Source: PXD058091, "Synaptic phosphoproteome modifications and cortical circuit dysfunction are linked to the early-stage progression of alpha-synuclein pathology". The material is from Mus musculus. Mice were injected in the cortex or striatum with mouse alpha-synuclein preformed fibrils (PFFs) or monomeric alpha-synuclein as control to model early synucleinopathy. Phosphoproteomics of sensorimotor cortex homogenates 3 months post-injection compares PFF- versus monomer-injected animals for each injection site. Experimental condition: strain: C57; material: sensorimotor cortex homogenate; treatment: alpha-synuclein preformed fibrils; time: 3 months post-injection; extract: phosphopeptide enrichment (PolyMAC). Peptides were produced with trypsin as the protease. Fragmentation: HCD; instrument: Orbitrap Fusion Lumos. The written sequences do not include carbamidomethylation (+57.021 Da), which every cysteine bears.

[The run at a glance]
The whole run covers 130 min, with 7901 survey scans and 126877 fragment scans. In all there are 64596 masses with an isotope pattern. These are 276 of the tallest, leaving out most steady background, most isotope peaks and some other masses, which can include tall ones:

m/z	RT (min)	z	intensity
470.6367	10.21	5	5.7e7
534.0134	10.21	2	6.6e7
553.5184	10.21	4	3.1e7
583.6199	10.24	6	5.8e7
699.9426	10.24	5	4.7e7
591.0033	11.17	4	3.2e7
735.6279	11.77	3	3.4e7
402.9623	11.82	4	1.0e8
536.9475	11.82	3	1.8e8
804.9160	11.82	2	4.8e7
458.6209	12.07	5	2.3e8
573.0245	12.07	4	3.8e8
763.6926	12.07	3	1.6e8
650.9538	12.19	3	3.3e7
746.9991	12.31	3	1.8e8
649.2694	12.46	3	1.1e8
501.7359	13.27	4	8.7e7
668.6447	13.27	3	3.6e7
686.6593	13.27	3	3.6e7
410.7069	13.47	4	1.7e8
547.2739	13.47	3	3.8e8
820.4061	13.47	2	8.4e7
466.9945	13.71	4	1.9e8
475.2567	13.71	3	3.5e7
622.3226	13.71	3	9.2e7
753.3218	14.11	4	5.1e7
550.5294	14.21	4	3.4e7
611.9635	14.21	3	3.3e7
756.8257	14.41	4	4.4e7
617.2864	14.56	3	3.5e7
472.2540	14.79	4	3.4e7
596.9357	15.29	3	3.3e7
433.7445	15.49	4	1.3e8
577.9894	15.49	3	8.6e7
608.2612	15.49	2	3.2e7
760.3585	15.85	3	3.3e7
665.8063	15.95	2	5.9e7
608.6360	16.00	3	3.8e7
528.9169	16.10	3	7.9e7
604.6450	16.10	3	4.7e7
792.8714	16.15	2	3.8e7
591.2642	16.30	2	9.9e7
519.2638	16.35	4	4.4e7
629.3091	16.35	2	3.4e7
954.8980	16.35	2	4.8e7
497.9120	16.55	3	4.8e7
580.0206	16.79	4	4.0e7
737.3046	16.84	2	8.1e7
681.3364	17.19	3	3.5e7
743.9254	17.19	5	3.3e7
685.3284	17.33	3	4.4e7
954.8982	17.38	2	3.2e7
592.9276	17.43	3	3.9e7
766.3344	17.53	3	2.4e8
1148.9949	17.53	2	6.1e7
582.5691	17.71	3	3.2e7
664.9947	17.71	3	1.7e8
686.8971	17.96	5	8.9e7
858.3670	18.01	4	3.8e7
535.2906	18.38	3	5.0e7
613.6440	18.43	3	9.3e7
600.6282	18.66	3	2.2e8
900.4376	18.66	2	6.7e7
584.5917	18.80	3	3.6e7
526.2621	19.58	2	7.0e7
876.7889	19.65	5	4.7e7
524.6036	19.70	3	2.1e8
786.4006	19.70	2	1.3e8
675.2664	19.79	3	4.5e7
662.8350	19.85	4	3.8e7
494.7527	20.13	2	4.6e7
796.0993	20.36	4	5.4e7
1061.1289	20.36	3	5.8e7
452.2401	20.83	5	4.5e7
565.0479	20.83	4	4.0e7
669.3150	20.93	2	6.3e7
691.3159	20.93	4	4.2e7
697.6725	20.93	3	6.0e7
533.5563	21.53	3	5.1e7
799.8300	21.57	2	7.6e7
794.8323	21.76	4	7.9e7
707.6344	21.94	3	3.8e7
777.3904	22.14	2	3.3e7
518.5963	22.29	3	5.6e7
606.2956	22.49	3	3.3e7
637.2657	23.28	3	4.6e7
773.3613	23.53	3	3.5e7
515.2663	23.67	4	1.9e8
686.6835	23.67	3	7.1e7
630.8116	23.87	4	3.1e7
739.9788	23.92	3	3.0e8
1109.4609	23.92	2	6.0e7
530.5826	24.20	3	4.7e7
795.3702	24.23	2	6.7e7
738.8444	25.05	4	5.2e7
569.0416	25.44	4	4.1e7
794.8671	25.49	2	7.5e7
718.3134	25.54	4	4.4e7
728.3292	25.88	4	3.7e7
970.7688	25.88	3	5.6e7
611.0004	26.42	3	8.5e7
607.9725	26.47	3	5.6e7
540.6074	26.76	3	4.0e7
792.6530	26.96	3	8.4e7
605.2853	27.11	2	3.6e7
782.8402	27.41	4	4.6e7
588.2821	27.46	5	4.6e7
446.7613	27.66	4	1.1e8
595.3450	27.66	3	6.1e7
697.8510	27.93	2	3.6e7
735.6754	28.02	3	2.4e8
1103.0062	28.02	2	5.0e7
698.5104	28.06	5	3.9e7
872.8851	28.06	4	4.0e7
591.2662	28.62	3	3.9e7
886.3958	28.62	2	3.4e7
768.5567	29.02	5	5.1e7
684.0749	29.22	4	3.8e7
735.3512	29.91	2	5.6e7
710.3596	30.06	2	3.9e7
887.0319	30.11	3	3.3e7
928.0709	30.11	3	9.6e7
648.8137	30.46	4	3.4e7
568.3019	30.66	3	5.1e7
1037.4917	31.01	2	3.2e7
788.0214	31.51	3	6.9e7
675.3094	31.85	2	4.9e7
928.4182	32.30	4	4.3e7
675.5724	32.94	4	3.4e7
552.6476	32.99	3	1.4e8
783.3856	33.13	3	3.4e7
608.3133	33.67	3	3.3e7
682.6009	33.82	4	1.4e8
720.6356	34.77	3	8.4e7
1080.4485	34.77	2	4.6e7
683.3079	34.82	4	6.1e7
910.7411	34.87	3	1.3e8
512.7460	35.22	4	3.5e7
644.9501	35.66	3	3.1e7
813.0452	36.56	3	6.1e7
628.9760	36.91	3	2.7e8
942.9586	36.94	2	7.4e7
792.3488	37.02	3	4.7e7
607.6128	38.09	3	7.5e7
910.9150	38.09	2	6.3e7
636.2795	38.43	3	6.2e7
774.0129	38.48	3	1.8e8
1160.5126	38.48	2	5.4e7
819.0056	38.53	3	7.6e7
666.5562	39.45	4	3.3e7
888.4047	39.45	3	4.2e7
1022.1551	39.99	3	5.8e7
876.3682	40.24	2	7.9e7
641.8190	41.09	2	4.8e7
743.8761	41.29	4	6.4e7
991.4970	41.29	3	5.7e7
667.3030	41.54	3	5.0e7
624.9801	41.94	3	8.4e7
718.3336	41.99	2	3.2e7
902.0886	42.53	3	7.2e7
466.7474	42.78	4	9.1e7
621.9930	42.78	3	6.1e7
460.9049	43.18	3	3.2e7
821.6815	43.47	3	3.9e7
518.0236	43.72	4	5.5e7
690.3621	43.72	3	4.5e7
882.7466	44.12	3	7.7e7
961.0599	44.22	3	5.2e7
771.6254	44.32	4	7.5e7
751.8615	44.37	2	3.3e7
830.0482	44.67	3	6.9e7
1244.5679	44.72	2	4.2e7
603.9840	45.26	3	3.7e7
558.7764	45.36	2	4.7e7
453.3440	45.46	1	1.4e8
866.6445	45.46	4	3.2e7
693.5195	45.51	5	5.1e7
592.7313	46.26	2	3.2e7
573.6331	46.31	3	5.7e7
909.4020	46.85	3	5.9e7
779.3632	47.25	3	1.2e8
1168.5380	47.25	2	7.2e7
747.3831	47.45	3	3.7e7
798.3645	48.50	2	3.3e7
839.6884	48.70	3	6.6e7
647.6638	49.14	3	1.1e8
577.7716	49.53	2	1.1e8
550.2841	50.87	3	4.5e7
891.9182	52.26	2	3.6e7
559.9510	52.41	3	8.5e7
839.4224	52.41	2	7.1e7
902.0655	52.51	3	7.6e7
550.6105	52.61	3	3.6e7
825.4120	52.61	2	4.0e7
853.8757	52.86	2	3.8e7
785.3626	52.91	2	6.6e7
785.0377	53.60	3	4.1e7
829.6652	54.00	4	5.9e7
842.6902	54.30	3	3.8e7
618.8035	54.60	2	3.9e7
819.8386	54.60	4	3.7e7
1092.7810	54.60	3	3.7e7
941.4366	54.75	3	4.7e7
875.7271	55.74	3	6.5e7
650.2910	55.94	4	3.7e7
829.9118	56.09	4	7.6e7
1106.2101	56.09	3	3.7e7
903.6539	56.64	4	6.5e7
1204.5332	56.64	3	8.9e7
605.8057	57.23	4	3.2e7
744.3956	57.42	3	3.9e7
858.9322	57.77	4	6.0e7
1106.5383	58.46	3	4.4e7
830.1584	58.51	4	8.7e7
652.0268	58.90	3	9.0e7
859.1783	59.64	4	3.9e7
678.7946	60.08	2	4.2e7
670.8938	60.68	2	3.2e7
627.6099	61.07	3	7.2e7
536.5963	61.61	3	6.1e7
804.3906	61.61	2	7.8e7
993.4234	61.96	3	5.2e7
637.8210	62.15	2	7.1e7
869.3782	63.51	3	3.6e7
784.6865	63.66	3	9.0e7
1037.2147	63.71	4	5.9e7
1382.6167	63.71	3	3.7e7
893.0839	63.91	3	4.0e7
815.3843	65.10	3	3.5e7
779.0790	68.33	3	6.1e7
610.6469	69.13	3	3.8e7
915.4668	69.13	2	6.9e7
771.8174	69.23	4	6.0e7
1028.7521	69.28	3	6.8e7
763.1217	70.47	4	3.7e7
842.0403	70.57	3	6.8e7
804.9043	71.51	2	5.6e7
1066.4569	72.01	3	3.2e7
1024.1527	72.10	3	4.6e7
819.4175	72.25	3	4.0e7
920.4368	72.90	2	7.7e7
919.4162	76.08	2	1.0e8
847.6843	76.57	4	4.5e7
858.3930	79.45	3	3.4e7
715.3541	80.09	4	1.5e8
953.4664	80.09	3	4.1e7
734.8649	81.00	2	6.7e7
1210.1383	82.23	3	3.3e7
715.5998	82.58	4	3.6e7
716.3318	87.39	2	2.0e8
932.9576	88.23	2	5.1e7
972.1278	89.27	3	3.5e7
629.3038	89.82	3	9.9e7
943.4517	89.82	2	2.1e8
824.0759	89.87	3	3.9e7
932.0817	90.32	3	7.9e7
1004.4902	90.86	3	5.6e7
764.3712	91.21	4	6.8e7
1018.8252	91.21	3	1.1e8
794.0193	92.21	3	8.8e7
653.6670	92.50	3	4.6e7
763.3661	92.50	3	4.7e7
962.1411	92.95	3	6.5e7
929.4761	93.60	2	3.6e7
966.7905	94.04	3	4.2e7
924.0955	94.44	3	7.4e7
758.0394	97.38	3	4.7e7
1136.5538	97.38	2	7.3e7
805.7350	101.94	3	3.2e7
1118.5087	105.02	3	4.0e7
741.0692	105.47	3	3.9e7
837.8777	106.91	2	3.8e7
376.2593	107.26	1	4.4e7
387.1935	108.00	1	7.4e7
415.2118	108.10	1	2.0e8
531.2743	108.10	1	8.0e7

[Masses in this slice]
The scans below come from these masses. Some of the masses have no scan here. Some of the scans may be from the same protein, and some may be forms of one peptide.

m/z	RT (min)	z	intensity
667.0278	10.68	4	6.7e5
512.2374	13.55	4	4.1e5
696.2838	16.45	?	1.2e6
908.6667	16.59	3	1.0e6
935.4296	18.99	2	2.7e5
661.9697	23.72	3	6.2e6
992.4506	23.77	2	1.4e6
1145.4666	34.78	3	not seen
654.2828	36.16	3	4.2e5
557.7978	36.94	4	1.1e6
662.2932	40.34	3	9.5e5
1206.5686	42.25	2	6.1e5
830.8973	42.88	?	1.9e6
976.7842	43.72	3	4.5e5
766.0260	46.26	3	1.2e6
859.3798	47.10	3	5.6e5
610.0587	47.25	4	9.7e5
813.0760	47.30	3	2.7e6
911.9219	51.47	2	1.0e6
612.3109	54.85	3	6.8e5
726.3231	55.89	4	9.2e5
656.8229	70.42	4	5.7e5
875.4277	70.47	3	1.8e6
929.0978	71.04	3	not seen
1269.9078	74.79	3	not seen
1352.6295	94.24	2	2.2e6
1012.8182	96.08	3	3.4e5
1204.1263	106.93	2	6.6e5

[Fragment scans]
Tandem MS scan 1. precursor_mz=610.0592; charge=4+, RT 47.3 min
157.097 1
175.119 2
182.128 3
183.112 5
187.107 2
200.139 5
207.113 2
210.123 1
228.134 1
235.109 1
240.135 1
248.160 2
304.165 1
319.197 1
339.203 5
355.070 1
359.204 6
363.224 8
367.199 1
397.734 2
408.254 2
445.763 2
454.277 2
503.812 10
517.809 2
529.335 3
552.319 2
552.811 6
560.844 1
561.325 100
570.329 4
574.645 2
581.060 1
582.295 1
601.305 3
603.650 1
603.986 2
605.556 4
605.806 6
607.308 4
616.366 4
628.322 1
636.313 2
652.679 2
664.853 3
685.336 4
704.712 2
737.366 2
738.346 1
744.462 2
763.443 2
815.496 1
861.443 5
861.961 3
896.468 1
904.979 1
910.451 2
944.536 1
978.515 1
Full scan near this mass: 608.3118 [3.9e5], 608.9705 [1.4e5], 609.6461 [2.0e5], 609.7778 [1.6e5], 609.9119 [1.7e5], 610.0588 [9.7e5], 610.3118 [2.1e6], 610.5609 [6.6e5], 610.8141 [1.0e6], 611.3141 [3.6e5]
Interpreted peaks: 248.160: y2 | 319.197: y3 | 529.335: y5 | 616.366: y6 | 744.462: y7 | 815.496: y8 | 408.254: y8²⁺ | 944.536: y9 | 664.853: y13²⁺ | 910.451: y17²⁺ | 607.308: y17³⁺ | 636.313: y18³⁺ | 685.336: y19³⁺ | 737.366: y21³⁺ | 228.134: b2 | 904.979: y18-H3PO4²⁺ | 978.515: y19-H3PO4²⁺ | 210.123: b2-H2O | 367.199: b4-NH3 | 200.139: a2 | 605.556: p-H2O⁴⁺ | 605.806: p-NH3⁴⁺ | 304.165: internal-GVF
Top candidate: QVGVFSPARS[+79.9663]PGTEEAKSPLATK
P(correct): 90%
Competing matches: QVGVFS[+79.9663]PARSPGTEEAKSPLATK, probability 10%
Source protein: [F-actin]-monooxygenase MICAL3 (Mical3, Q8CJ19)

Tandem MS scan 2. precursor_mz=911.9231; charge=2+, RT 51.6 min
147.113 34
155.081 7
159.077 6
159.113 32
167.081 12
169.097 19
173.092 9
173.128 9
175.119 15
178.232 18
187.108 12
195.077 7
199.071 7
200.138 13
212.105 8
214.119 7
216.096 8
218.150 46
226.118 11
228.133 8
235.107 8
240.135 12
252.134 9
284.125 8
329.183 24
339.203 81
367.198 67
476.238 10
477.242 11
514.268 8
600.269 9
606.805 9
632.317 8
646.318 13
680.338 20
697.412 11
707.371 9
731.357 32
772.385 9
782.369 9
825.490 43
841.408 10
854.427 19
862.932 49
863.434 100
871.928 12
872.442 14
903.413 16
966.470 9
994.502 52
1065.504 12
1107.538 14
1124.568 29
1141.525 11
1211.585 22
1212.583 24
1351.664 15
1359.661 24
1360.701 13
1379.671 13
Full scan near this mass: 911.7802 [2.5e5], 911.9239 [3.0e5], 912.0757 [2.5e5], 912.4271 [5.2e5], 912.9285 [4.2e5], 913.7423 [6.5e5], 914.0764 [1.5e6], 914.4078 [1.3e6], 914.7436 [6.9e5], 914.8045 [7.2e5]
Interpreted peaks: 147.113: y1 | 218.150: y2 | 476.238: y4 | 731.357: y7 | 367.198: b4 | 514.268: b5 | 200.138: y2-H2O | 329.183: y3-H2O | 1124.568: y11-H3PO4 | 1211.585: y12-H3PO4 | 680.338: b7-H2O | 994.502: b10-H3PO4 | 240.135: a3 | 339.203: a4 | 862.932: p-H3PO4²⁺ | 903.413: p-NH3²⁺ | 863.434: p-H3PO4²⁺ iso1 | 1212.583: y12-H3PO4 iso1
Top candidate: [-17.0265]-QVGVFSPARS[+79.9663]PGTEEAK
P(correct): 85%
Source protein: [F-actin]-monooxygenase MICAL3 (Mical3, Q8CJ19)

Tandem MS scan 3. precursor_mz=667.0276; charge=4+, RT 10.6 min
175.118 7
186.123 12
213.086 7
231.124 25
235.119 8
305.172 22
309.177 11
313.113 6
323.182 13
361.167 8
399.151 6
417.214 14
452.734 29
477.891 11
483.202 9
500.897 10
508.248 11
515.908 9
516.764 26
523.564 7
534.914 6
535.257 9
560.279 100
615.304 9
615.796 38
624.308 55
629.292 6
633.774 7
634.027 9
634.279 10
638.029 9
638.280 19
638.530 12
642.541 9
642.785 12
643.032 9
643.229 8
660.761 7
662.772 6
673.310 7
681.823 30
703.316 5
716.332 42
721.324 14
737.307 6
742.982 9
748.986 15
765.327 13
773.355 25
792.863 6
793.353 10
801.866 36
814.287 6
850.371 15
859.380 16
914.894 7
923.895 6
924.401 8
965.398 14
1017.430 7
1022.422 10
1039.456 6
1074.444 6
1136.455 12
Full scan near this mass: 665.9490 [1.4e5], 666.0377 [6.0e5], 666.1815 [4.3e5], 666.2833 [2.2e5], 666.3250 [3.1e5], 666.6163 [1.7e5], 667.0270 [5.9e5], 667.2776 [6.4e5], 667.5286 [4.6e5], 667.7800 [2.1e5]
Interpreted peaks: 175.118: y1 | 309.177: y6²⁺ | 417.214: y8²⁺ | 452.734: y9²⁺ | 516.764: y10²⁺ | 560.279: y11²⁺ | 624.308: y12²⁺ | 681.823: y13²⁺ | 765.327: y14²⁺ | 186.123: b2 | 323.182: b3 | 535.257: b5 | 721.324: b7 | 361.167: b7²⁺ | 850.371: b8 | 965.398: b9 | 483.202: b9²⁺ | 1022.422: b10 | 1136.455: b11 | 508.248: y10-NH3²⁺ | 615.304: y12-H2O²⁺ | 615.796: y12-NH3²⁺ | 673.310: y13-NH3²⁺ | 716.332: y14-H3PO4²⁺ | 773.355: y15-H3PO4²⁺ | 801.866: y16-H3PO4²⁺ | 859.380: y17-H3PO4²⁺ | 923.895: y18-H3PO4²⁺ | 1074.444: y21-H3PO4²⁺ | 305.172: b3-H2O | 703.316: b7-H2O | 643.229: b12-H2O²⁺ | 660.761: b13-H3PO4²⁺ | 642.541: p-H3PO4⁴⁺ | 662.772: p-NH3⁴⁺ | 213.086: internal-PD | 235.119: internal-HP | 399.151: internal-PDGE | 924.401: y18-H3PO4²⁺ iso1
Top candidate: GKHPDGEEDGNS[+79.9663]DQSQASEATGGRR
P(correct): 99%
Source protein: Melanoma-associated antigen D1 (Maged2, Q9ER67)

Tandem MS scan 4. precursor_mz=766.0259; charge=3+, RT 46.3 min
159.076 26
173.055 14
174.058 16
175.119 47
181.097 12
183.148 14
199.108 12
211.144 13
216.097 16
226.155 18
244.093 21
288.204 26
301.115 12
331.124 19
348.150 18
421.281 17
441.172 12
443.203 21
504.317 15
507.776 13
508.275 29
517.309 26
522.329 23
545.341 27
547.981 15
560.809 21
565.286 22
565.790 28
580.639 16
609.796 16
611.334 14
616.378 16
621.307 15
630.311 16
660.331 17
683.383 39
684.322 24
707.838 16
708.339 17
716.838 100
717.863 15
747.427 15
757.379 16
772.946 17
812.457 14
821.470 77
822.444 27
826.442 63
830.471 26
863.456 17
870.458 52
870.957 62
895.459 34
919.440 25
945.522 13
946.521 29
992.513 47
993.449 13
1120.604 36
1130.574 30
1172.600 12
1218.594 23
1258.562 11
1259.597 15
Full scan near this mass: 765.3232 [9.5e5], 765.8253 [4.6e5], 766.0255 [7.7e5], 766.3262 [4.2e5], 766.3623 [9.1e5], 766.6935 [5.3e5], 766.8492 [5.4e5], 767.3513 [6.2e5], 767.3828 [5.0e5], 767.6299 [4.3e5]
Interpreted peaks: 175.119: y1 | 288.204: y2 | 545.341: y4 | 919.440: y15²⁺ | 159.076: b2 | 216.097: b3 | 331.124: b4 | 826.442: y7-H3PO4 | 993.449: y8-H3PO4 | 1218.594: y10-H3PO4 | 609.796: y10-H3PO4²⁺ | 870.458: y15-H3PO4²⁺ | 441.172: b5-H2O | 244.093: internal-AGD | 301.115: internal-GDQ | 421.281: internal-PPLL | 522.329: internal-PPLLT | 870.957: y15-H3PO4²⁺ iso1
Top candidate: SAGDQPPLLTPKS[+79.9663]PS[+79.9663]DKELR
P(correct): 99%
Source protein: [F-actin]-monooxygenase MICAL3 (Mical3, Q8CJ19)

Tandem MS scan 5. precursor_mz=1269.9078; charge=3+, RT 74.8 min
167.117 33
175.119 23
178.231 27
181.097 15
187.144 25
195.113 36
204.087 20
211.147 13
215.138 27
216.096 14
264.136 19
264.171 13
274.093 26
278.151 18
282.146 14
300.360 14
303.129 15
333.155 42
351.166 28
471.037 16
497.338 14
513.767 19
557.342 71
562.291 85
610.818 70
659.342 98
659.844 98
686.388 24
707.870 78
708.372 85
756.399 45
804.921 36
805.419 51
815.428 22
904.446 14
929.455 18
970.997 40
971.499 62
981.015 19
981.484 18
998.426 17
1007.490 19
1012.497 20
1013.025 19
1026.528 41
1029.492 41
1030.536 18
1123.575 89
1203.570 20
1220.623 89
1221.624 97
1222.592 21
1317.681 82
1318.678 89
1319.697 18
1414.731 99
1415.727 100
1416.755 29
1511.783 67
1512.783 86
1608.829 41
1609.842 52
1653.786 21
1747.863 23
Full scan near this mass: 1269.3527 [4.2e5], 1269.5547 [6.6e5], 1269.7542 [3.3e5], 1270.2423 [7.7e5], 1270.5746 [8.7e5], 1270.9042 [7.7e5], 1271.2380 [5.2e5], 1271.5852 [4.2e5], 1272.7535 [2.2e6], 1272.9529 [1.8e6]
Interpreted peaks: 175.119: y1 | 557.342: y5 | 686.388: y6 | 815.428: y7 | 929.455: y8 | 1026.528: y9 | 513.767: y9²⁺ | 1123.575: y10 | 562.291: y10²⁺ | 1220.623: y11 | 610.818: y11²⁺ | 1317.681: y12 | 659.342: y12²⁺ | 1414.731: y13 | 707.870: y13²⁺ | 1511.783: y14 | 756.399: y14²⁺ | 1608.829: y15 | 804.921: y15²⁺ | 215.138: b2 | 1030.536: y20-H3PO4²⁺ | 187.144: a2 | 167.117: internal-PP-CO | 195.113: internal-PP | 216.096: internal-SQ | 264.136: internal-PPS-H2O | 282.146: internal-PPS | 303.129: internal-NTS | 659.844: y12²⁺ iso1 | 708.372: y13²⁺ iso1 | 805.419: y15²⁺ iso1 | 1221.624: y11 iso1 | 1318.678: y12 iso1 | 1415.727: y13 iso1 | 1512.783: y14 iso1 | 1609.842: y15 iso1
Top candidate: TLGSQS[+79.9663]FNTSDSTMLT[+79.9663]PPSSPPPPPPPNEEPATLR
P(correct): 15%
Competing matches: TLGS[+79.9663]QSFNTSDSTMLT[+79.9663]PPSSPPPPPPPNEEPATLR, probability 10%; TLGSQS[+79.9663]FNTSDSTMLTPPSS[+79.9663]PPPPPPPNEEPATLR, probability 10%; TLGS[+79.9663]QSFNTSDSTMLTPPSS[+79.9663]PPPPPPPNEEPATLR, probability 5%
Source protein: [F-actin]-monooxygenase MICAL3 (Mical3, Q8CJ19), if the peptide is right

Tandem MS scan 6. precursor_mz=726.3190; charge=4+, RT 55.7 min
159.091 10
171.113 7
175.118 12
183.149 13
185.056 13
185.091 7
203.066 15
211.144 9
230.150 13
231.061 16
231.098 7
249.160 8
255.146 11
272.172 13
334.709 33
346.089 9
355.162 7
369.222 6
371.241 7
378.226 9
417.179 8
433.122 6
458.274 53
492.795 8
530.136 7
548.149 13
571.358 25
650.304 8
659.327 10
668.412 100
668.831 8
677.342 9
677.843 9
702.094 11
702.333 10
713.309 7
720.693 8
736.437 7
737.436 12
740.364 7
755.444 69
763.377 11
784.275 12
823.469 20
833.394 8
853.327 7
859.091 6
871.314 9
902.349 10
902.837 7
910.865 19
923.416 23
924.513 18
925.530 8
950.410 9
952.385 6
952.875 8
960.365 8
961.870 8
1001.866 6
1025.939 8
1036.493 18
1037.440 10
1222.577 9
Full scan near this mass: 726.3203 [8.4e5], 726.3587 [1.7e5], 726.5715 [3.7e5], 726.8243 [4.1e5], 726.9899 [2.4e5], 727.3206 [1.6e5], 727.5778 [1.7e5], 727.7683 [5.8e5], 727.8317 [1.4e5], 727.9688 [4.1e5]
Interpreted peaks: 175.118: y1 | 272.172: y2 | 371.241: y3 | 458.274: y4 | 571.358: y5 | 668.412: y6 | 334.709: y6²⁺ | 755.444: y7 | 378.226: y7²⁺ | 492.795: y9²⁺ | 231.061: b2 | 346.089: b3 | 433.122: b4 | 548.149: b5 | 784.275: b7 | 871.314: b8 | 255.146: y2-NH3 | 737.436: y7-H2O | 369.222: y7-H2O²⁺ | 530.136: b5-H2O | 910.865: b16-H3PO4²⁺ | 1001.866: b17-NH3²⁺ | 203.066: a2 | 183.149: internal-PL-CO | 185.091: internal-SP | 211.144: internal-PL | 230.150: internal-TK
Top candidate: DDDSDVHSPRYSFS[+79.9663]DDTKSPLSVPR
P(correct): 35%
Competing matches: DDDSDVHS[+79.9663]PRYSFSDDTKSPLSVPR, probability 30%; DDDSDVHSPRYS[+79.9663]FSDDTKSPLSVPR, probability 30%
Source protein: Sorbin and SH3 domain-containing protein 1 (Sorbs1, Q62417)

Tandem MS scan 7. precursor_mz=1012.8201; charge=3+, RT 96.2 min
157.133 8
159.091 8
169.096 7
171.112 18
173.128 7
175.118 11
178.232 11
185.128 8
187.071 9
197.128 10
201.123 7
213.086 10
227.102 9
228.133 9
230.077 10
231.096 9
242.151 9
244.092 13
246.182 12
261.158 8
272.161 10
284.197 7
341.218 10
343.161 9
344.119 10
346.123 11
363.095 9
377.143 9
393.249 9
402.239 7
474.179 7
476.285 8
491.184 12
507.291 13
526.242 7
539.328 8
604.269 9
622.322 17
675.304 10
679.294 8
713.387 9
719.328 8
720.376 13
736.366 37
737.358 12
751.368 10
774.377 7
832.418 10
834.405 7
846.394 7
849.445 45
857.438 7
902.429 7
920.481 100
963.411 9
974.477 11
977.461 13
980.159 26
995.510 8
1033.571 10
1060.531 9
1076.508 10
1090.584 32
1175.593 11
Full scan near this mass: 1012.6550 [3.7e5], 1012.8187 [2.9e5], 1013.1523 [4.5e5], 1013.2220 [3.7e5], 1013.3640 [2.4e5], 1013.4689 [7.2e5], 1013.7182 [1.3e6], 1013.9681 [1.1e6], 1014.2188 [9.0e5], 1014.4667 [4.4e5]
Interpreted peaks: no ion series assigned
Top candidate: unknown
Seems to contain ions of: GILGYTEDQVVSCDFNSNSHSSTFDAGAGIALNDNFVK (4+, m/z 1013.22): 171.112: b2 | 246.182: y2 | 284.197: b3 | 341.218: b4 | 393.249: y3 | 507.291: y4 | 622.322: y5 | 736.366: y6 | 849.445: y7 | 920.481: y8 | 977.461: b9 | 1033.571: y9 | 1090.584: y10 | 1175.593: b11

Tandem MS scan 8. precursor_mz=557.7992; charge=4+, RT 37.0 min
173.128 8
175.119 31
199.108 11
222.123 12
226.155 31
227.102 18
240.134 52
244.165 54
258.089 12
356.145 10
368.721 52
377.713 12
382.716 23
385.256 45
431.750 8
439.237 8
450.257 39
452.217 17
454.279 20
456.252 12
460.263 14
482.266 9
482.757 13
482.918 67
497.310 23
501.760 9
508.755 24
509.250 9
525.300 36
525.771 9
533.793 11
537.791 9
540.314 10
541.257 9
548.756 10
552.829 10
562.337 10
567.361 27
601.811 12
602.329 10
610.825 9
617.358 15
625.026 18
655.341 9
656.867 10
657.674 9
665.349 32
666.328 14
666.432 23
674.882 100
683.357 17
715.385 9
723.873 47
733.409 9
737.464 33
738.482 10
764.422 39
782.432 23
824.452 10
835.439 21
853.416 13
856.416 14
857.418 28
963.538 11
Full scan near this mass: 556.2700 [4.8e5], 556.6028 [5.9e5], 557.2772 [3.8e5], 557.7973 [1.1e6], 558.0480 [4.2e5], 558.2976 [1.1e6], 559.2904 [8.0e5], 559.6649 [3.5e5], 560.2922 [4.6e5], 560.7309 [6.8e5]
Interpreted peaks: 175.119: y1 | 385.256: y3 | 665.349: y5 | 835.439: y7 | 963.538: y8 | 482.266: y8²⁺ | 610.825: y10²⁺ | 723.873: y12²⁺ | 482.918: y12³⁺ | 657.674: y17³⁺ | 782.432: b7 | 454.279: y4-H3PO4 | 567.361: y5-H3PO4 | 666.432: y6-H3PO4 | 737.464: y7-H3PO4 | 497.310: y9-H3PO4²⁺ | 537.791: y9-NH3²⁺ | 601.811: y10-H2O²⁺ | 666.328: y11-H2O²⁺ | 674.882: y12-H3PO4²⁺ | 824.452: y15-H3PO4²⁺ | 240.134: b2-H2O | 764.422: b7-H2O | 382.716: b7-H2O²⁺ | 199.108: internal-PE-CO | 226.155: internal-KP | 227.102: internal-PE | 356.145: internal-PEE | 525.300: internal-PKAEV
Top candidate: EKPKAEVPEEQKAVLS[+79.9663]PIR
P(correct): 99%
Source protein: [F-actin]-monooxygenase MICAL3 (Mical3, Q8CJ19)

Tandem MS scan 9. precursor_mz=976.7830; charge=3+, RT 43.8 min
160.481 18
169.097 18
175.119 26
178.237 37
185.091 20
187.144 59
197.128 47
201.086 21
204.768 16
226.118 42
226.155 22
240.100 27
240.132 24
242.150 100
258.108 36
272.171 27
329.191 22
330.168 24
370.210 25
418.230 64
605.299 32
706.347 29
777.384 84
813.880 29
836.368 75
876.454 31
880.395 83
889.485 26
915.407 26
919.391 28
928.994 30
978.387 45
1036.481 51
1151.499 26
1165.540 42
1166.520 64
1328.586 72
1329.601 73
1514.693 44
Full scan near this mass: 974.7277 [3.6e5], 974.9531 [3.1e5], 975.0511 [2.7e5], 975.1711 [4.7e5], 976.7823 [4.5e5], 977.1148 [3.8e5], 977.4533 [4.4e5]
Interpreted peaks: 175.119: y1 | 605.299: y6 | 706.347: y7 | 777.384: y8 | 876.454: y9 | 1036.481: y10 | 1328.586: y12 | 242.150: b3 | 370.210: b4
Top candidate: GALQIEQSEESDQGKYECVATNSAGTR
P(correct): 90%
Source protein: Receptor-type tyrosine-protein phosphatase delta (Ptprd, Q64487)

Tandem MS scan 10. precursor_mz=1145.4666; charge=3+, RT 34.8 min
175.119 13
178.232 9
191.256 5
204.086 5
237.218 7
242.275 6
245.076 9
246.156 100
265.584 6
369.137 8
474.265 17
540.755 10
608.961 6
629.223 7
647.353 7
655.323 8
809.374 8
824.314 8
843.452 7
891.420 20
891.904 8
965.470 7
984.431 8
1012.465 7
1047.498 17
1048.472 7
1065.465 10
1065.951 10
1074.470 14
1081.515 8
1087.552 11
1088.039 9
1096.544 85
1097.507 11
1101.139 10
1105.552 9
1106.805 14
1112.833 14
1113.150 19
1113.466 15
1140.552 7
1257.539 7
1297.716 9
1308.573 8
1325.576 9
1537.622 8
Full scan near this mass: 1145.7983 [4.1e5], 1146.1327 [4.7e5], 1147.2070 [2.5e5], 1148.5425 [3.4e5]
Interpreted peaks: 175.119: y1 | 246.156: y2 | 474.265: y4 | 809.374: y7 | 965.470: y8 | 540.755: y9²⁺ | 891.420: y15²⁺ | 824.314: b9 | 1325.576: y23-H3PO4²⁺ | 369.137: b4-H2O
Top candidate: EGEAAGGDHETES[+79.9663]TSDKETDIDDRYGDLDAR
P(correct): 25%
Competing matches: EGEAAGGDHETESTS[+79.9663]DKETDIDDRYGDLDAR, probability 25%; EGEAAGGDHET[+79.9663]ESTSDKETDIDDRYGDLDAR, probability 20%; EGEAAGGDHETEST[+79.9663]SDKETDIDDRYGDLDAR, probability 15%
Source protein: Phosphatidate cytidylyltransferase 1 (Cds1, P98191)

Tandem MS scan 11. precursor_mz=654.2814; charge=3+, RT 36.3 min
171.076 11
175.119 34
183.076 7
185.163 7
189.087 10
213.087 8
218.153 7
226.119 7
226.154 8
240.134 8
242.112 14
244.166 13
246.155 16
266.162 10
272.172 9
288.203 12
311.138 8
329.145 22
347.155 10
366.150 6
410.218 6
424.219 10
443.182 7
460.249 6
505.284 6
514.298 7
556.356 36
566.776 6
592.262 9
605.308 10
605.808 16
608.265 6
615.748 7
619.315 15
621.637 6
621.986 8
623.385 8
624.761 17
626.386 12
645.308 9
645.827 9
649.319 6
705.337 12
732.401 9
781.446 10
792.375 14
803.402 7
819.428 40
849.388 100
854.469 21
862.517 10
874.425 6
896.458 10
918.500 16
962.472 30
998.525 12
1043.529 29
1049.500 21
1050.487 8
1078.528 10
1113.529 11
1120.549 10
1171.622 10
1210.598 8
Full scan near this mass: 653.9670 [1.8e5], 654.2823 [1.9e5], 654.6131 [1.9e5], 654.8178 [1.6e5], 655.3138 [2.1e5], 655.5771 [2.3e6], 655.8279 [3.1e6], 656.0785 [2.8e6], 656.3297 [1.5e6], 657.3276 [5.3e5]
Interpreted peaks: 175.119: y1 | 619.315: y5 | 732.401: y6 | 819.428: y7 | 410.218: y7²⁺ | 918.500: y8 | 1078.528: y9 | 183.076: b2-NH3
Top candidate: AQS[+79.9663]CENLCVSLNDSKR
P(correct): 90%
Source protein: Sorbin and SH3 domain-containing protein 1 (Sorbs1, Q62417)
Looks chimeric with: TSASIGSLCADAR (2+, m/z 654.81): 189.087: b2 | 246.155: y2 | 347.155: b4 | 705.337: y6 | 849.388: y8 | 962.472: y9 | 1049.500: y10

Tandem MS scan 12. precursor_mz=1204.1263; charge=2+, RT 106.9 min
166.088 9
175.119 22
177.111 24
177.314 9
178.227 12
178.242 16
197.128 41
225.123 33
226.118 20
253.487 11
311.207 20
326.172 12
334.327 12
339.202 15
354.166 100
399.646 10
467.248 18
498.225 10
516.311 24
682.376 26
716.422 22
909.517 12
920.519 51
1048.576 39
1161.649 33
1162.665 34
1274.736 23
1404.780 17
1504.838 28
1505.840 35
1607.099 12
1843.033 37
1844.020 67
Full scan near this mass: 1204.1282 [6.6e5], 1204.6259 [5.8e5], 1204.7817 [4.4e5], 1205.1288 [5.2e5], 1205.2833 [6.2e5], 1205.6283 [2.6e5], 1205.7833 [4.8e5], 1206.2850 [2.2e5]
Interpreted peaks: 175.119: y1 | 516.311: y4 | 716.422: y6 | 920.519: y8 | 1048.576: y9 | 1161.649: y10 | 1274.736: y11 | 1504.838: y13 | 1843.033: y17 | 225.123: b2-H3PO4 | 354.166: b3-H3PO4 | 467.248: b4-H3PO4 | 226.118: internal-PAG | 339.202: internal-IPAG | 1505.840: y13 iso1
Top candidate: [+42.0106]-S[+79.9663]IEIPAGLTELLQGFTVEVLR
P(correct): 99%
Source protein: cAMP-dependent protein kinase type II-beta regulatory subunit (Prkar2b, P31324)

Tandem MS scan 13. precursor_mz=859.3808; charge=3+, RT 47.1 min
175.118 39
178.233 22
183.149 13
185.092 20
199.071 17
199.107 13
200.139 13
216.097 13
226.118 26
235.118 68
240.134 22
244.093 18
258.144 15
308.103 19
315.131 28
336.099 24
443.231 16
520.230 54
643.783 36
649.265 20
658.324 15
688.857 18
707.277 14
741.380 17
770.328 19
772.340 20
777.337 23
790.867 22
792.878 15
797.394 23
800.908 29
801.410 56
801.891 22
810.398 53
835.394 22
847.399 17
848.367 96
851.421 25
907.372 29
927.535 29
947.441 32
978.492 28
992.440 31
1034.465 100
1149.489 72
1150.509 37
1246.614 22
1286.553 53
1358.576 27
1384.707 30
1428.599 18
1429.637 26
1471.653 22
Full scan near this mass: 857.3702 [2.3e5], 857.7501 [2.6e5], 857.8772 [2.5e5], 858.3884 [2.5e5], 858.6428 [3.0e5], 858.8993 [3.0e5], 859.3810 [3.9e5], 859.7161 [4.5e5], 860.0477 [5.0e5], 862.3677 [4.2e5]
Interpreted peaks: 175.118: y1 | 520.230: y4 | 649.265: y5 | 777.337: y6 | 848.367: y7 | 947.441: y8 | 1034.465: y9 | 1149.489: y10 | 1286.553: y11 | 643.783: y11²⁺ | 835.394: y15²⁺ | 992.440: y18²⁺ | 336.099: b2 | 707.277: b5 | 907.372: b7 | 770.328: y14-NH3²⁺ | 308.103: a2 | 216.097: internal-NE-CO | 240.134: internal-EK-H2O | 244.093: internal-NE | 258.144: internal-EK | 315.131: internal-NEA
Top candidate: [+27.9949]-CFEKNEAIQAAHDSVAQEGQCR
P(correct): 80%
Source protein: Ubiquitin carboxyl-terminal hydrolase isozyme L1 (Uchl1, Q9R0P9), if the peptide is right

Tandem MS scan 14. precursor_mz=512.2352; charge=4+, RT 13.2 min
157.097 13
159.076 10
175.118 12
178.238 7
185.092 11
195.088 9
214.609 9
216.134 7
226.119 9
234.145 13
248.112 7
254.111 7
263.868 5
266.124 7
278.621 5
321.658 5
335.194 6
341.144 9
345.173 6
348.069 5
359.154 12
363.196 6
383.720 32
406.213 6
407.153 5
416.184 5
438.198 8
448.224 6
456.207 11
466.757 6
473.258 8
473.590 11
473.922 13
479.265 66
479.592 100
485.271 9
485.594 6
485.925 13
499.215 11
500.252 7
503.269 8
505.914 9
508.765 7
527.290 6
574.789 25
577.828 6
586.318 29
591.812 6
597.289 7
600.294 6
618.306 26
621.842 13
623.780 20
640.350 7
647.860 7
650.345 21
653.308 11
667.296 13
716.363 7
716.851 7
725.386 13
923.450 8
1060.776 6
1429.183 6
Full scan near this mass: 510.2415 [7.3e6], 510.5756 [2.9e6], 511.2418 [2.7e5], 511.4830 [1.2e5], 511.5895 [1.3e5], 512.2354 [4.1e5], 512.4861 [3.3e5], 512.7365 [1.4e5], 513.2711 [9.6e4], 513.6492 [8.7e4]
Interpreted peaks: 234.145: y2 | 500.252: y4 | 725.386: y6 | 363.196: y6²⁺ | 341.144: y8³⁺ | 623.780: y10²⁺ | 416.184: y10³⁺ | 667.296: y11²⁺ | 159.076: b2 | 216.134: y2-H2O | 345.173: y3-H2O | 923.450: y8-H3PO4 | 574.789: y10-H3PO4²⁺ | 618.306: y11-H3PO4²⁺ | 716.363: y13-H3PO4²⁺ | 499.215: b6-H2O | 359.154: internal-PSSS | 456.207: internal-PSSSP
Top candidate: GTPSSSPVSPQES[+79.9663]PKHESK
P(correct): 90%
Source protein: Sorbin and SH3 domain-containing protein 1 (Sorbs1, Q62417)

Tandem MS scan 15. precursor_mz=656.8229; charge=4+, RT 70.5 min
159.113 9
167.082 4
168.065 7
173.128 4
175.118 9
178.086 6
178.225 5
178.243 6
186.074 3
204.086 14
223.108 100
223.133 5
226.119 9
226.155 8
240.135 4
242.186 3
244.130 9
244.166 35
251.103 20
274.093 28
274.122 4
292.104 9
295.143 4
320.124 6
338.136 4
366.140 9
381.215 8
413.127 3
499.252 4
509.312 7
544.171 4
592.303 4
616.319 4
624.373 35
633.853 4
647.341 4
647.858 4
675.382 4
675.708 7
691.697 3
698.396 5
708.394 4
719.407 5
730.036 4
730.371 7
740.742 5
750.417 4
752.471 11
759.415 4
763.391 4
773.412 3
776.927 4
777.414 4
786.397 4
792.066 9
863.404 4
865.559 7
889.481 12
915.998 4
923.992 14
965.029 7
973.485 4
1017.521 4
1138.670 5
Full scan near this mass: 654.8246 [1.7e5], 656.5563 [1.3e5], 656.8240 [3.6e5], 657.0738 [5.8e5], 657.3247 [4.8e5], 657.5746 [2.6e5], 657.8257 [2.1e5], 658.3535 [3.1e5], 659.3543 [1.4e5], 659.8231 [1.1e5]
Interpreted peaks: 244.166: y2 | 624.373: y6 | 752.471: y7 | 865.559: y8 | 1138.670: y10 | 719.407: y13²⁺ | 776.927: y14²⁺ | 889.481: y16²⁺ | 691.697: y18³⁺ | 730.036: y19³⁺ | 792.066: y21³⁺ | 251.103: b2 | 338.136: b3 | 226.155: y2-H2O | 509.312: y5-H2O | 923.992: y17-H3PO4²⁺ | 320.124: b3-H2O | 223.108: a2 | 226.119: internal-PQ | 242.186: internal-LK | 244.130: internal-DK | 274.122: internal-LC | 381.215: internal-PPSV | 730.371: y19³⁺ iso1
Top candidate: SYSVDKS[+79.9663]PQDEGLCLLKPPSVPK
P(correct): 99%
Source protein: [F-actin]-monooxygenase MICAL3 (Mical3, Q8CJ19)

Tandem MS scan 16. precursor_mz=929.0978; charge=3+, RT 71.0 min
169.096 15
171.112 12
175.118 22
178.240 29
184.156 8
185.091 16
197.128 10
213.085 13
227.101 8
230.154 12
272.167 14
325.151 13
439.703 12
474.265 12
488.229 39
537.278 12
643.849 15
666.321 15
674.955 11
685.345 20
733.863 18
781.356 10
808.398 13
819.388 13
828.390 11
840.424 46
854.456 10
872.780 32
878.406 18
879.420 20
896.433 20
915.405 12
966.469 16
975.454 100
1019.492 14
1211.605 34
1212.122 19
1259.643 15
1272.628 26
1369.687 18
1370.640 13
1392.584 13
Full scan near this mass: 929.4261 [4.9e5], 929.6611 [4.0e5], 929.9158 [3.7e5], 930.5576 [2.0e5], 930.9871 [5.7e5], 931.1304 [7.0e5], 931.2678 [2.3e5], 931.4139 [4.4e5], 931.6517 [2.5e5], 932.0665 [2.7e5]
Interpreted peaks: 175.118: y1 | 537.278: y5 | 666.321: y6 | 781.356: y7 | 878.406: y8 | 439.703: y8²⁺ | 975.454: y9 | 488.229: y9²⁺ | 1272.628: y12 | 1369.687: y13 | 685.345: y13²⁺ | 733.863: y14²⁺ | 325.151: y6-NH3²⁺ | 808.398: b9-H3PO4 | 879.420: b10-H3PO4 | 896.433: p-H3PO4³⁺ | 169.096: internal-AP | 185.091: internal-PS | 197.128: internal-PV | 213.085: internal-DP
Top candidate: AGS[+79.9663]GEDPVLAPSGTPPPSIPPDETFGGR
P(correct): 65%
Competing matches: AGSGEDPVLAPSGT[+79.9663]PPPSIPPDETFGGR, probability 15%; AGSGEDPVLAPS[+79.9663]GTPPPSIPPDETFGGR, probability 10%
Source protein: Proline-, glutamic acid- and leucine-rich protein 1 (Pelp1, Q9DBD5)

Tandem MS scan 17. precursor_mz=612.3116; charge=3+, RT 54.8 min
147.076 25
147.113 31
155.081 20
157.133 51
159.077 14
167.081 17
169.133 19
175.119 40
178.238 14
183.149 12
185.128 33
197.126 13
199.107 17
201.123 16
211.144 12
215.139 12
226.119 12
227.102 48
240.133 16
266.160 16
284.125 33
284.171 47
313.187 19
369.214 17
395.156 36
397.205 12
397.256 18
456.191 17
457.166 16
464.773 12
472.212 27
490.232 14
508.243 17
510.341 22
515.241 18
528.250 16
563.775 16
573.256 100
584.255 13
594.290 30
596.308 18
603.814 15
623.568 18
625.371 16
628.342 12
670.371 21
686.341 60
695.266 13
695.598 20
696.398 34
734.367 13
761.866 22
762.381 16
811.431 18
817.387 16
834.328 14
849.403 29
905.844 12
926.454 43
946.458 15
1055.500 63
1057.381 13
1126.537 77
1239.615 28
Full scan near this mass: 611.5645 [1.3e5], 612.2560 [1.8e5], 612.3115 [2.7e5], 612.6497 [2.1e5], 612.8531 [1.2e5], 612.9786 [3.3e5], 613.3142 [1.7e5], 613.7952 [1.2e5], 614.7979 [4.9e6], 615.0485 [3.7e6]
Interpreted peaks: 147.113: y1 | 284.171: y2 | 397.256: y3 | 510.341: y4 | 625.371: y5 | 696.398: y6 | 811.431: y7 | 926.454: y8 | 1055.500: y9 | 528.250: y9²⁺ | 1126.537: y10 | 563.775: y10²⁺ | 1239.615: y11 | 761.866: y14²⁺ | 185.128: b2 | 313.187: b3 | 596.308: b6 | 266.160: y2-H2O | 817.387: y15-NH3²⁺ | 157.133: a2 | 284.125: internal-GPE | 397.205: internal-GPEL
Top candidate: LAQGPELAEDDADLLHK
P(correct): 99%
Source protein: Actin-binding protein WASF1 (Wasf1, Q8R5H6)

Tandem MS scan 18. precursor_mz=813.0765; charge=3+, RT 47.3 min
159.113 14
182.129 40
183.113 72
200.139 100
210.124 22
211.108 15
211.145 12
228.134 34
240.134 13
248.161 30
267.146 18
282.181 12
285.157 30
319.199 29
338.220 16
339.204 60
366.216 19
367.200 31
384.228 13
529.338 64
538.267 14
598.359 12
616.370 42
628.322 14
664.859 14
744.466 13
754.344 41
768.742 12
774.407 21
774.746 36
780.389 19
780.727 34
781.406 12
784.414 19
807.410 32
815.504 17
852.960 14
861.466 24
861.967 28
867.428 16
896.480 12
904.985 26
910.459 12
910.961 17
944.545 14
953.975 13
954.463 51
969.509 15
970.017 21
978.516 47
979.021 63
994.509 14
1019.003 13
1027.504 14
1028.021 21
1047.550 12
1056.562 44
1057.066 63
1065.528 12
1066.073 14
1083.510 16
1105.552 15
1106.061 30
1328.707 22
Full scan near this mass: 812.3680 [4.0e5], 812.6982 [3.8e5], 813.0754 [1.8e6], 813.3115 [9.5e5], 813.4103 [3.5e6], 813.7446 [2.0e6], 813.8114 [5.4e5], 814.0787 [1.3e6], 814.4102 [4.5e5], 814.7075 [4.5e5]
The same neutral mass as scan 1, in a different charge state and at about the same time. Recurring here: that scan's y3, y5, y6, y7, y8, y9, y13²⁺ and y17²⁺.
Interpreted peaks: 248.161: y2 | 319.199: y3 | 529.338: y5 | 616.370: y6 | 744.466: y7 | 815.504: y8 | 944.545: y9 | 1328.707: y13 | 664.859: y13²⁺ | 910.459: y17²⁺ | 953.975: y18²⁺ | 1027.504: y19²⁺ | 1105.552: y21²⁺ | 228.134: b2 | 285.157: b3 | 384.228: b4 | 598.359: y6-H2O | 1056.562: y10-NH3 | 861.466: y17-H3PO4²⁺ | 904.985: y18-H3PO4²⁺ | 978.516: y19-H3PO4²⁺ | 1019.003: y19-NH3²⁺ | 210.124: b2-H2O | 211.108: b2-NH3 | 267.146: b3-H2O | 366.216: b4-H2O | 367.200: b4-NH3 | 200.139: a2 | 807.410: p-NH3³⁺ | 211.145: internal-PL | 282.181: internal-PLA | 861.967: y17-H3PO4²⁺ iso1 | 910.961: y17²⁺ iso1 | 979.021: y19-H3PO4²⁺ iso1 | 1106.061: y21²⁺ iso1
Top candidate: QVGVFSPARS[+79.9663]PGTEEAKSPLATK
P(correct): 98%
Source protein: [F-actin]-monooxygenase MICAL3 (Mical3, Q8CJ19)

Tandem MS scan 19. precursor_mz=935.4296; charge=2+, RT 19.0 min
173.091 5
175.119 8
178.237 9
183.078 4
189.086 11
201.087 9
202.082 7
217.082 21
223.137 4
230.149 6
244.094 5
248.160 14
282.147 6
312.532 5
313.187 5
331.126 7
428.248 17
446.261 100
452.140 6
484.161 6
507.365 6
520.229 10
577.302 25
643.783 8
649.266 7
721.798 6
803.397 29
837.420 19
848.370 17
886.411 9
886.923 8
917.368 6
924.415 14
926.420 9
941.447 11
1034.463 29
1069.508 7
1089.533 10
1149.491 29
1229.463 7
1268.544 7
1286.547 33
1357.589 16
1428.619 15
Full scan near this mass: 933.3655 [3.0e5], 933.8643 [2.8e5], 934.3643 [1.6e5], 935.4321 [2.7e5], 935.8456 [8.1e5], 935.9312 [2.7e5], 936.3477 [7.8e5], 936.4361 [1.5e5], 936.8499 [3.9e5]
Interpreted peaks: 175.119: y1 | 520.229: y4 | 649.266: y5 | 848.370: y7 | 1034.463: y9 | 1149.491: y10 | 1286.547: y11 | 643.783: y11²⁺ | 1357.589: y12 | 1428.619: y13 | 201.087: b2 | 1268.544: y11-H2O | 183.078: b2-H2O | 173.091: a2 | 926.420: p-H2O²⁺ | 313.187: internal-AIQ
Top candidate: EAIQAAHDSVAQEGQCR
P(correct): 99%
Source protein: Ubiquitin carboxyl-terminal hydrolase isozyme L1 (Uchl1, Q9R0P9)

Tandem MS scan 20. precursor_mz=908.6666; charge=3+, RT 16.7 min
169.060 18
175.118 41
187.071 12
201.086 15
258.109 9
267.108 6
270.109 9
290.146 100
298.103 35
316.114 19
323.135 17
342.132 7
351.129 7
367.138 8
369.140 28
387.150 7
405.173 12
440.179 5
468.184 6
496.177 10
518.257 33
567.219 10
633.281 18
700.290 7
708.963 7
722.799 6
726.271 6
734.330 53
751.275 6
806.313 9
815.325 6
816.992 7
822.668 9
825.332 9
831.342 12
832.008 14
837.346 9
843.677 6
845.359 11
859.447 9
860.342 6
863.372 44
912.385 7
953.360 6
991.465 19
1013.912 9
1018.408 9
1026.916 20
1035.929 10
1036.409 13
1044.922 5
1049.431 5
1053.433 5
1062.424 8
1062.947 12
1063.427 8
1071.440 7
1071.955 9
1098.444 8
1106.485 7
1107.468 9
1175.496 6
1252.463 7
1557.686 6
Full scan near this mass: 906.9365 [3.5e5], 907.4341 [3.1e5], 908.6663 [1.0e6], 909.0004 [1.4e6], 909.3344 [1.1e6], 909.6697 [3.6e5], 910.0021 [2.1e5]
Interpreted peaks: 175.118: y1 | 290.146: y2 | 405.173: y3 | 518.257: y4 | 633.281: y5 | 734.330: y6 | 863.372: y7 | 991.465: y8 | 1106.485: y9 | 187.071: b2 | 316.114: b3 | 387.150: b4 | 953.360: b10 | 845.359: y7-H2O | 169.060: b2-H2O | 298.103: b3-H2O | 369.140: b4-H2O | 440.179: b5-H2O | 1252.463: b13-H3PO4 | 201.086: internal-EA | 258.109: internal-GEA | 267.108: internal-HE | 367.138: internal-GGDH
Top candidate: EGEAAGGDHETES[+79.9663]TS[+79.9663]DKETDIDDR
P(correct): 45%
Competing matches: EGEAAGGDHETEST[+79.9663]S[+79.9663]DKETDIDDR, probability 20%; EGEAAGGDHET[+79.9663]ESTS[+79.9663]DKETDIDDR, probability 20%; EGEAAGGDHETES[+79.9663]T[+79.9663]SDKETDIDDR, probability 5%
Source protein: Phosphatidate cytidylyltransferase 1 (Cds1, P98191)

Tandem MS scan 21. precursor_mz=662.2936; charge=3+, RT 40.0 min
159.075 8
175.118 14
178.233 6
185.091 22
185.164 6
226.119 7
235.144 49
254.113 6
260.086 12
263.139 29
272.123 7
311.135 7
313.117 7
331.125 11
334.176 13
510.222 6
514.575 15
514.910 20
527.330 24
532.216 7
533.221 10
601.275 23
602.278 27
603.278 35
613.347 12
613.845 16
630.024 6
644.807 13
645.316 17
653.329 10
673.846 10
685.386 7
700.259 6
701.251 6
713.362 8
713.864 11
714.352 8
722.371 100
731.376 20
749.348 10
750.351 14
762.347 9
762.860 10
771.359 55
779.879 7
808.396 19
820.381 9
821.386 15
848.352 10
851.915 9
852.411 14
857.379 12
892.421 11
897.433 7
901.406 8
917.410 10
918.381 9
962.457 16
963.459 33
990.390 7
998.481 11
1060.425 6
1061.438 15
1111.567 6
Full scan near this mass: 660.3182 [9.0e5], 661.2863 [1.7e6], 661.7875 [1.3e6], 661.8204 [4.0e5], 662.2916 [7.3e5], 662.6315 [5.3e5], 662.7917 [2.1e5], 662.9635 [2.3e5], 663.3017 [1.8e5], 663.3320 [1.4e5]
Interpreted peaks: 175.118: y1 | 527.330: y5 | 771.359: y14²⁺ | 857.379: y16²⁺ | 185.091: b2 | 272.123: b3 | 673.846: y13-H3PO4²⁺ | 722.371: y14-H3PO4²⁺ | 762.347: y14-H2O²⁺ | 779.879: y15-H3PO4²⁺ | 808.396: y16-H3PO4²⁺ | 851.915: y17-H3PO4²⁺ | 254.113: b3-H2O | 311.135: b4-H2O | 260.086: internal-SGD | 331.125: internal-ASGD | 852.411: y17-H3PO4²⁺ iso1
Top candidate: [+42.0106]-AASGDPGSAESYRS[+79.9663]PLAAR
P(correct): 70%
Competing matches: [+42.0106]-AASGDPGS[+79.9663]AESYRSPLAAR, probability 10%; [+42.0106]-AASGDPGSAES[+79.9663]YRSPLAAR, probability 10%
Source protein: Adenylosuccinate lyase (Adsl, P54822)

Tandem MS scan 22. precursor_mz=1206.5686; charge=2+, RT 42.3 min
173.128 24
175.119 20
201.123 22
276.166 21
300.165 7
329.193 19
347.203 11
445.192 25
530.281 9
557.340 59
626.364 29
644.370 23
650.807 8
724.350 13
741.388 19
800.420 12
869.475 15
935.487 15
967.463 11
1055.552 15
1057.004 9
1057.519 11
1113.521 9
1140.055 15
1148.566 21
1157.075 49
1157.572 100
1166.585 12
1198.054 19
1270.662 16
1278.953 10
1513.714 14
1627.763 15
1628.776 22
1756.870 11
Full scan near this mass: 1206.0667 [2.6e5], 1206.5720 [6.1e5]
Interpreted peaks: 175.119: y1 | 276.166: y2 | 347.203: y3 | 557.340: y5 | 967.463: y8 | 201.123: b2 | 445.192: b4 | 800.420: b7 | 329.193: y3-H2O | 626.364: y6-H3PO4 | 741.388: y7-H3PO4 | 869.475: y8-H3PO4 | 1055.552: y9-H3PO4 | 1270.662: y11-H3PO4 | 173.128: a2 | 1157.075: p-H3PO4²⁺ | 1157.572: p-H3PO4²⁺ iso1
Top candidate: TVEDLKNNESQWKDS[+79.9663]PLATR at M+1
P(correct): 75%
Competing matches: TVEDLKN[+0.9840]NESQWKDS[+79.9663]PLATR, probability 10%; TVEDLKNN[+0.9840]ESQWKDS[+79.9663]PLATR, probability 5%
Source protein: Ubiquitin conjugation factor E4 B (Ube4b, Q9ES00)

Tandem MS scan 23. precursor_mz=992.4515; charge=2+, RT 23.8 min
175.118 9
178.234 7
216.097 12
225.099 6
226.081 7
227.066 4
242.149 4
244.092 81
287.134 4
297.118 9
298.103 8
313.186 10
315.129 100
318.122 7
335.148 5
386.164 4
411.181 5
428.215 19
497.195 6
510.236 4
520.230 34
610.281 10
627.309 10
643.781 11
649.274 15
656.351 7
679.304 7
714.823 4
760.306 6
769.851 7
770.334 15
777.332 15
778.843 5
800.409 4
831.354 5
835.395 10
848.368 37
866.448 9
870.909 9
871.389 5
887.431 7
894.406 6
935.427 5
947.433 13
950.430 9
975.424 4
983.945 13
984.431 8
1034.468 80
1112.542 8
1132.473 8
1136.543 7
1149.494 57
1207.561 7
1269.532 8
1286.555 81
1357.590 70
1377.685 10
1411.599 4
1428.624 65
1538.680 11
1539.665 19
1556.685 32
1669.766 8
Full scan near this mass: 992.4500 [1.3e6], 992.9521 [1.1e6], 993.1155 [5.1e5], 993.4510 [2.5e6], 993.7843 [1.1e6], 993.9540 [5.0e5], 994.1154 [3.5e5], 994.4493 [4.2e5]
Relative to scan 19, the neutral mass is about 114.04 Da heavier. The peaks in common include that scan's y5, y7, y9, y10, y11, y11²⁺, y12 and y13. Shifted by that mass: that scan's b2 to 315.129 (b3 here).
Interpreted peaks: 175.118: y1 | 335.148: y2 | 520.230: y4 | 649.274: y5 | 777.332: y6 | 848.368: y7 | 947.433: y8 | 1034.468: y9 | 1149.494: y10 | 1286.555: y11 | 643.781: y11²⁺ | 1357.590: y12 | 679.304: y12²⁺ | 1428.624: y13 | 714.823: y13²⁺ | 1556.685: y14 | 778.843: y14²⁺ | 1669.766: y15 | 870.909: y16²⁺ | 935.427: y17²⁺ | 244.092: b2 | 315.129: b3 | 428.215: b4 | 627.309: b6 | 835.395: b8 | 950.430: b9 | 1136.543: b11 | 1207.561: b12 | 318.122: y2-NH3 | 760.306: y6-NH3 | 1132.473: y10-NH3 | 1269.532: y11-NH3 | 1411.599: y13-NH3 | 1538.680: y14-H2O | 1539.665: y14-NH3 | 769.851: y14-H2O²⁺ | 770.334: y14-NH3²⁺ | 226.081: b2-H2O | 227.066: b2-NH3 | 297.118: b3-H2O | 298.103: b3-NH3 | 411.181: b4-NH3 | 610.281: b6-NH3 | 510.236: b10-H2O²⁺ | 216.097: a2 | 287.134: a3 | 983.945: p-NH3²⁺ | 242.149: internal-IQ | 313.186: internal-AIQ | 386.164: internal-AQEG
Top candidate: NEAIQAAHDSVAQEGQCR
P(correct): 99%
Source protein: Ubiquitin carboxyl-terminal hydrolase isozyme L1 (Uchl1, Q9R0P9)

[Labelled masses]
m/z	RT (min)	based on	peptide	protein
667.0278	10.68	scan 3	GKHPDGEEDGNS[+79.9663]DQSQASEATGGRR	Maged2
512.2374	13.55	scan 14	GTPSSSPVSPQES[+79.9663]PKHESK	Sorbs1
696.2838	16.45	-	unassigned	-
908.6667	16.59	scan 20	EGEAAGGDHETES[+79.9663]TS[+79.9663]DKETDIDDR (site uncertain)	Cds1
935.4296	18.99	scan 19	EAIQAAHDSVAQEGQCR	Uchl1
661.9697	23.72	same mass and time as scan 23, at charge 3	NEAIQAAHDSVAQEGQCR	Uchl1
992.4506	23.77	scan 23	NEAIQAAHDSVAQEGQCR	Uchl1
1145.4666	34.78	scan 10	EGEAAGGDHETES[+79.9663]TSDKETDIDDRYGDLDAR (site uncertain)	Cds1
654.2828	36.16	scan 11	AQS[+79.9663]CENLCVSLNDSKR	Sorbs1
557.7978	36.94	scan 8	EKPKAEVPEEQKAVLS[+79.9663]PIR	Mical3
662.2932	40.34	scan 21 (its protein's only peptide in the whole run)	[+42.0106]-AASGDPGSAESYRS[+79.9663]PLAAR (site uncertain)	Adsl (rests on one peptide)
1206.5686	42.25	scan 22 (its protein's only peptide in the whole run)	TVEDLKNNESQWKDS[+79.9663]PLATR at M+1 (uncertain)	Ube4b (rests on one peptide)
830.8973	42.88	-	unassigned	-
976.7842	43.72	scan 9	GALQIEQSEESDQGKYECVATNSAGTR	Ptprd
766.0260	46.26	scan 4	SAGDQPPLLTPKS[+79.9663]PS[+79.9663]DKELR	Mical3
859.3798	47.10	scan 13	[+27.9949]-CFEKNEAIQAAHDSVAQEGQCR (uncertain)	Uchl1, if the peptide is right
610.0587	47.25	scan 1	QVGVFSPARS[+79.9663]PGTEEAKSPLATK (site uncertain)	Mical3
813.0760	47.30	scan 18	QVGVFSPARS[+79.9663]PGTEEAKSPLATK	Mical3
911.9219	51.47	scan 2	[-17.0265]-QVGVFSPARS[+79.9663]PGTEEAK	Mical3
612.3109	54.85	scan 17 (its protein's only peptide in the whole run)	LAQGPELAEDDADLLHK	Wasf1 (rests on one peptide)
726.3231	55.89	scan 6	DDDSDVHSPRYSFS[+79.9663]DDTKSPLSVPR (site uncertain)	Sorbs1
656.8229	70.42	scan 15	SYSVDKS[+79.9663]PQDEGLCLLKPPSVPK	Mical3
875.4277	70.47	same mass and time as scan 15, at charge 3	SYSVDKS[+79.9663]PQDEGLCLLKPPSVPK	Mical3
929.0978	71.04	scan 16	AGS[+79.9663]GEDPVLAPSGTPPPSIPPDETFGGR (site uncertain)	Pelp1
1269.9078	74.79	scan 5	TLGSQS[+79.9663]FNTSDSTMLT[+79.9663]PPSSPPPPPPPNEEPATLR (only a guess)	Mical3, if the peptide is right
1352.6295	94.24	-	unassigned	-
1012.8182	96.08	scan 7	unassigned	-
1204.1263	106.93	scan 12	[+42.0106]-S[+79.9663]IEIPAGLTELLQGFTVEVLR	Prkar2b

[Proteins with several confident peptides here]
- Scans 1, 2, 4, 8, 15 and 18: 5 peptides of [F-actin]-monooxygenase MICAL3 (Mical3, Q8CJ19). These scans cover residues 1162-1184, 1201-1219, 1363-1385 and 1392-1411 of its 1993 residues. Scan 5 may belong here too.
- Scans 6, 11 and 14: 3 peptides of Sorbin and SH3 domain-containing protein 1 (Sorbs1, Q62417). These scans cover residues 50-68, 243-267 and 552-567 of its 1290 residues.
- Scans 10 and 20: 2 peptides of Phosphatidate cytidylyltransferase 1 (Cds1, P98191). These scans cover residues 23-53 of its 461 residues.
- Scans 19 and 23: 2 peptides of Ubiquitin carboxyl-terminal hydrolase isozyme L1 (Uchl1, Q9R0P9). These scans cover residues 136-153 of its 223 residues. Scan 13 may belong here too.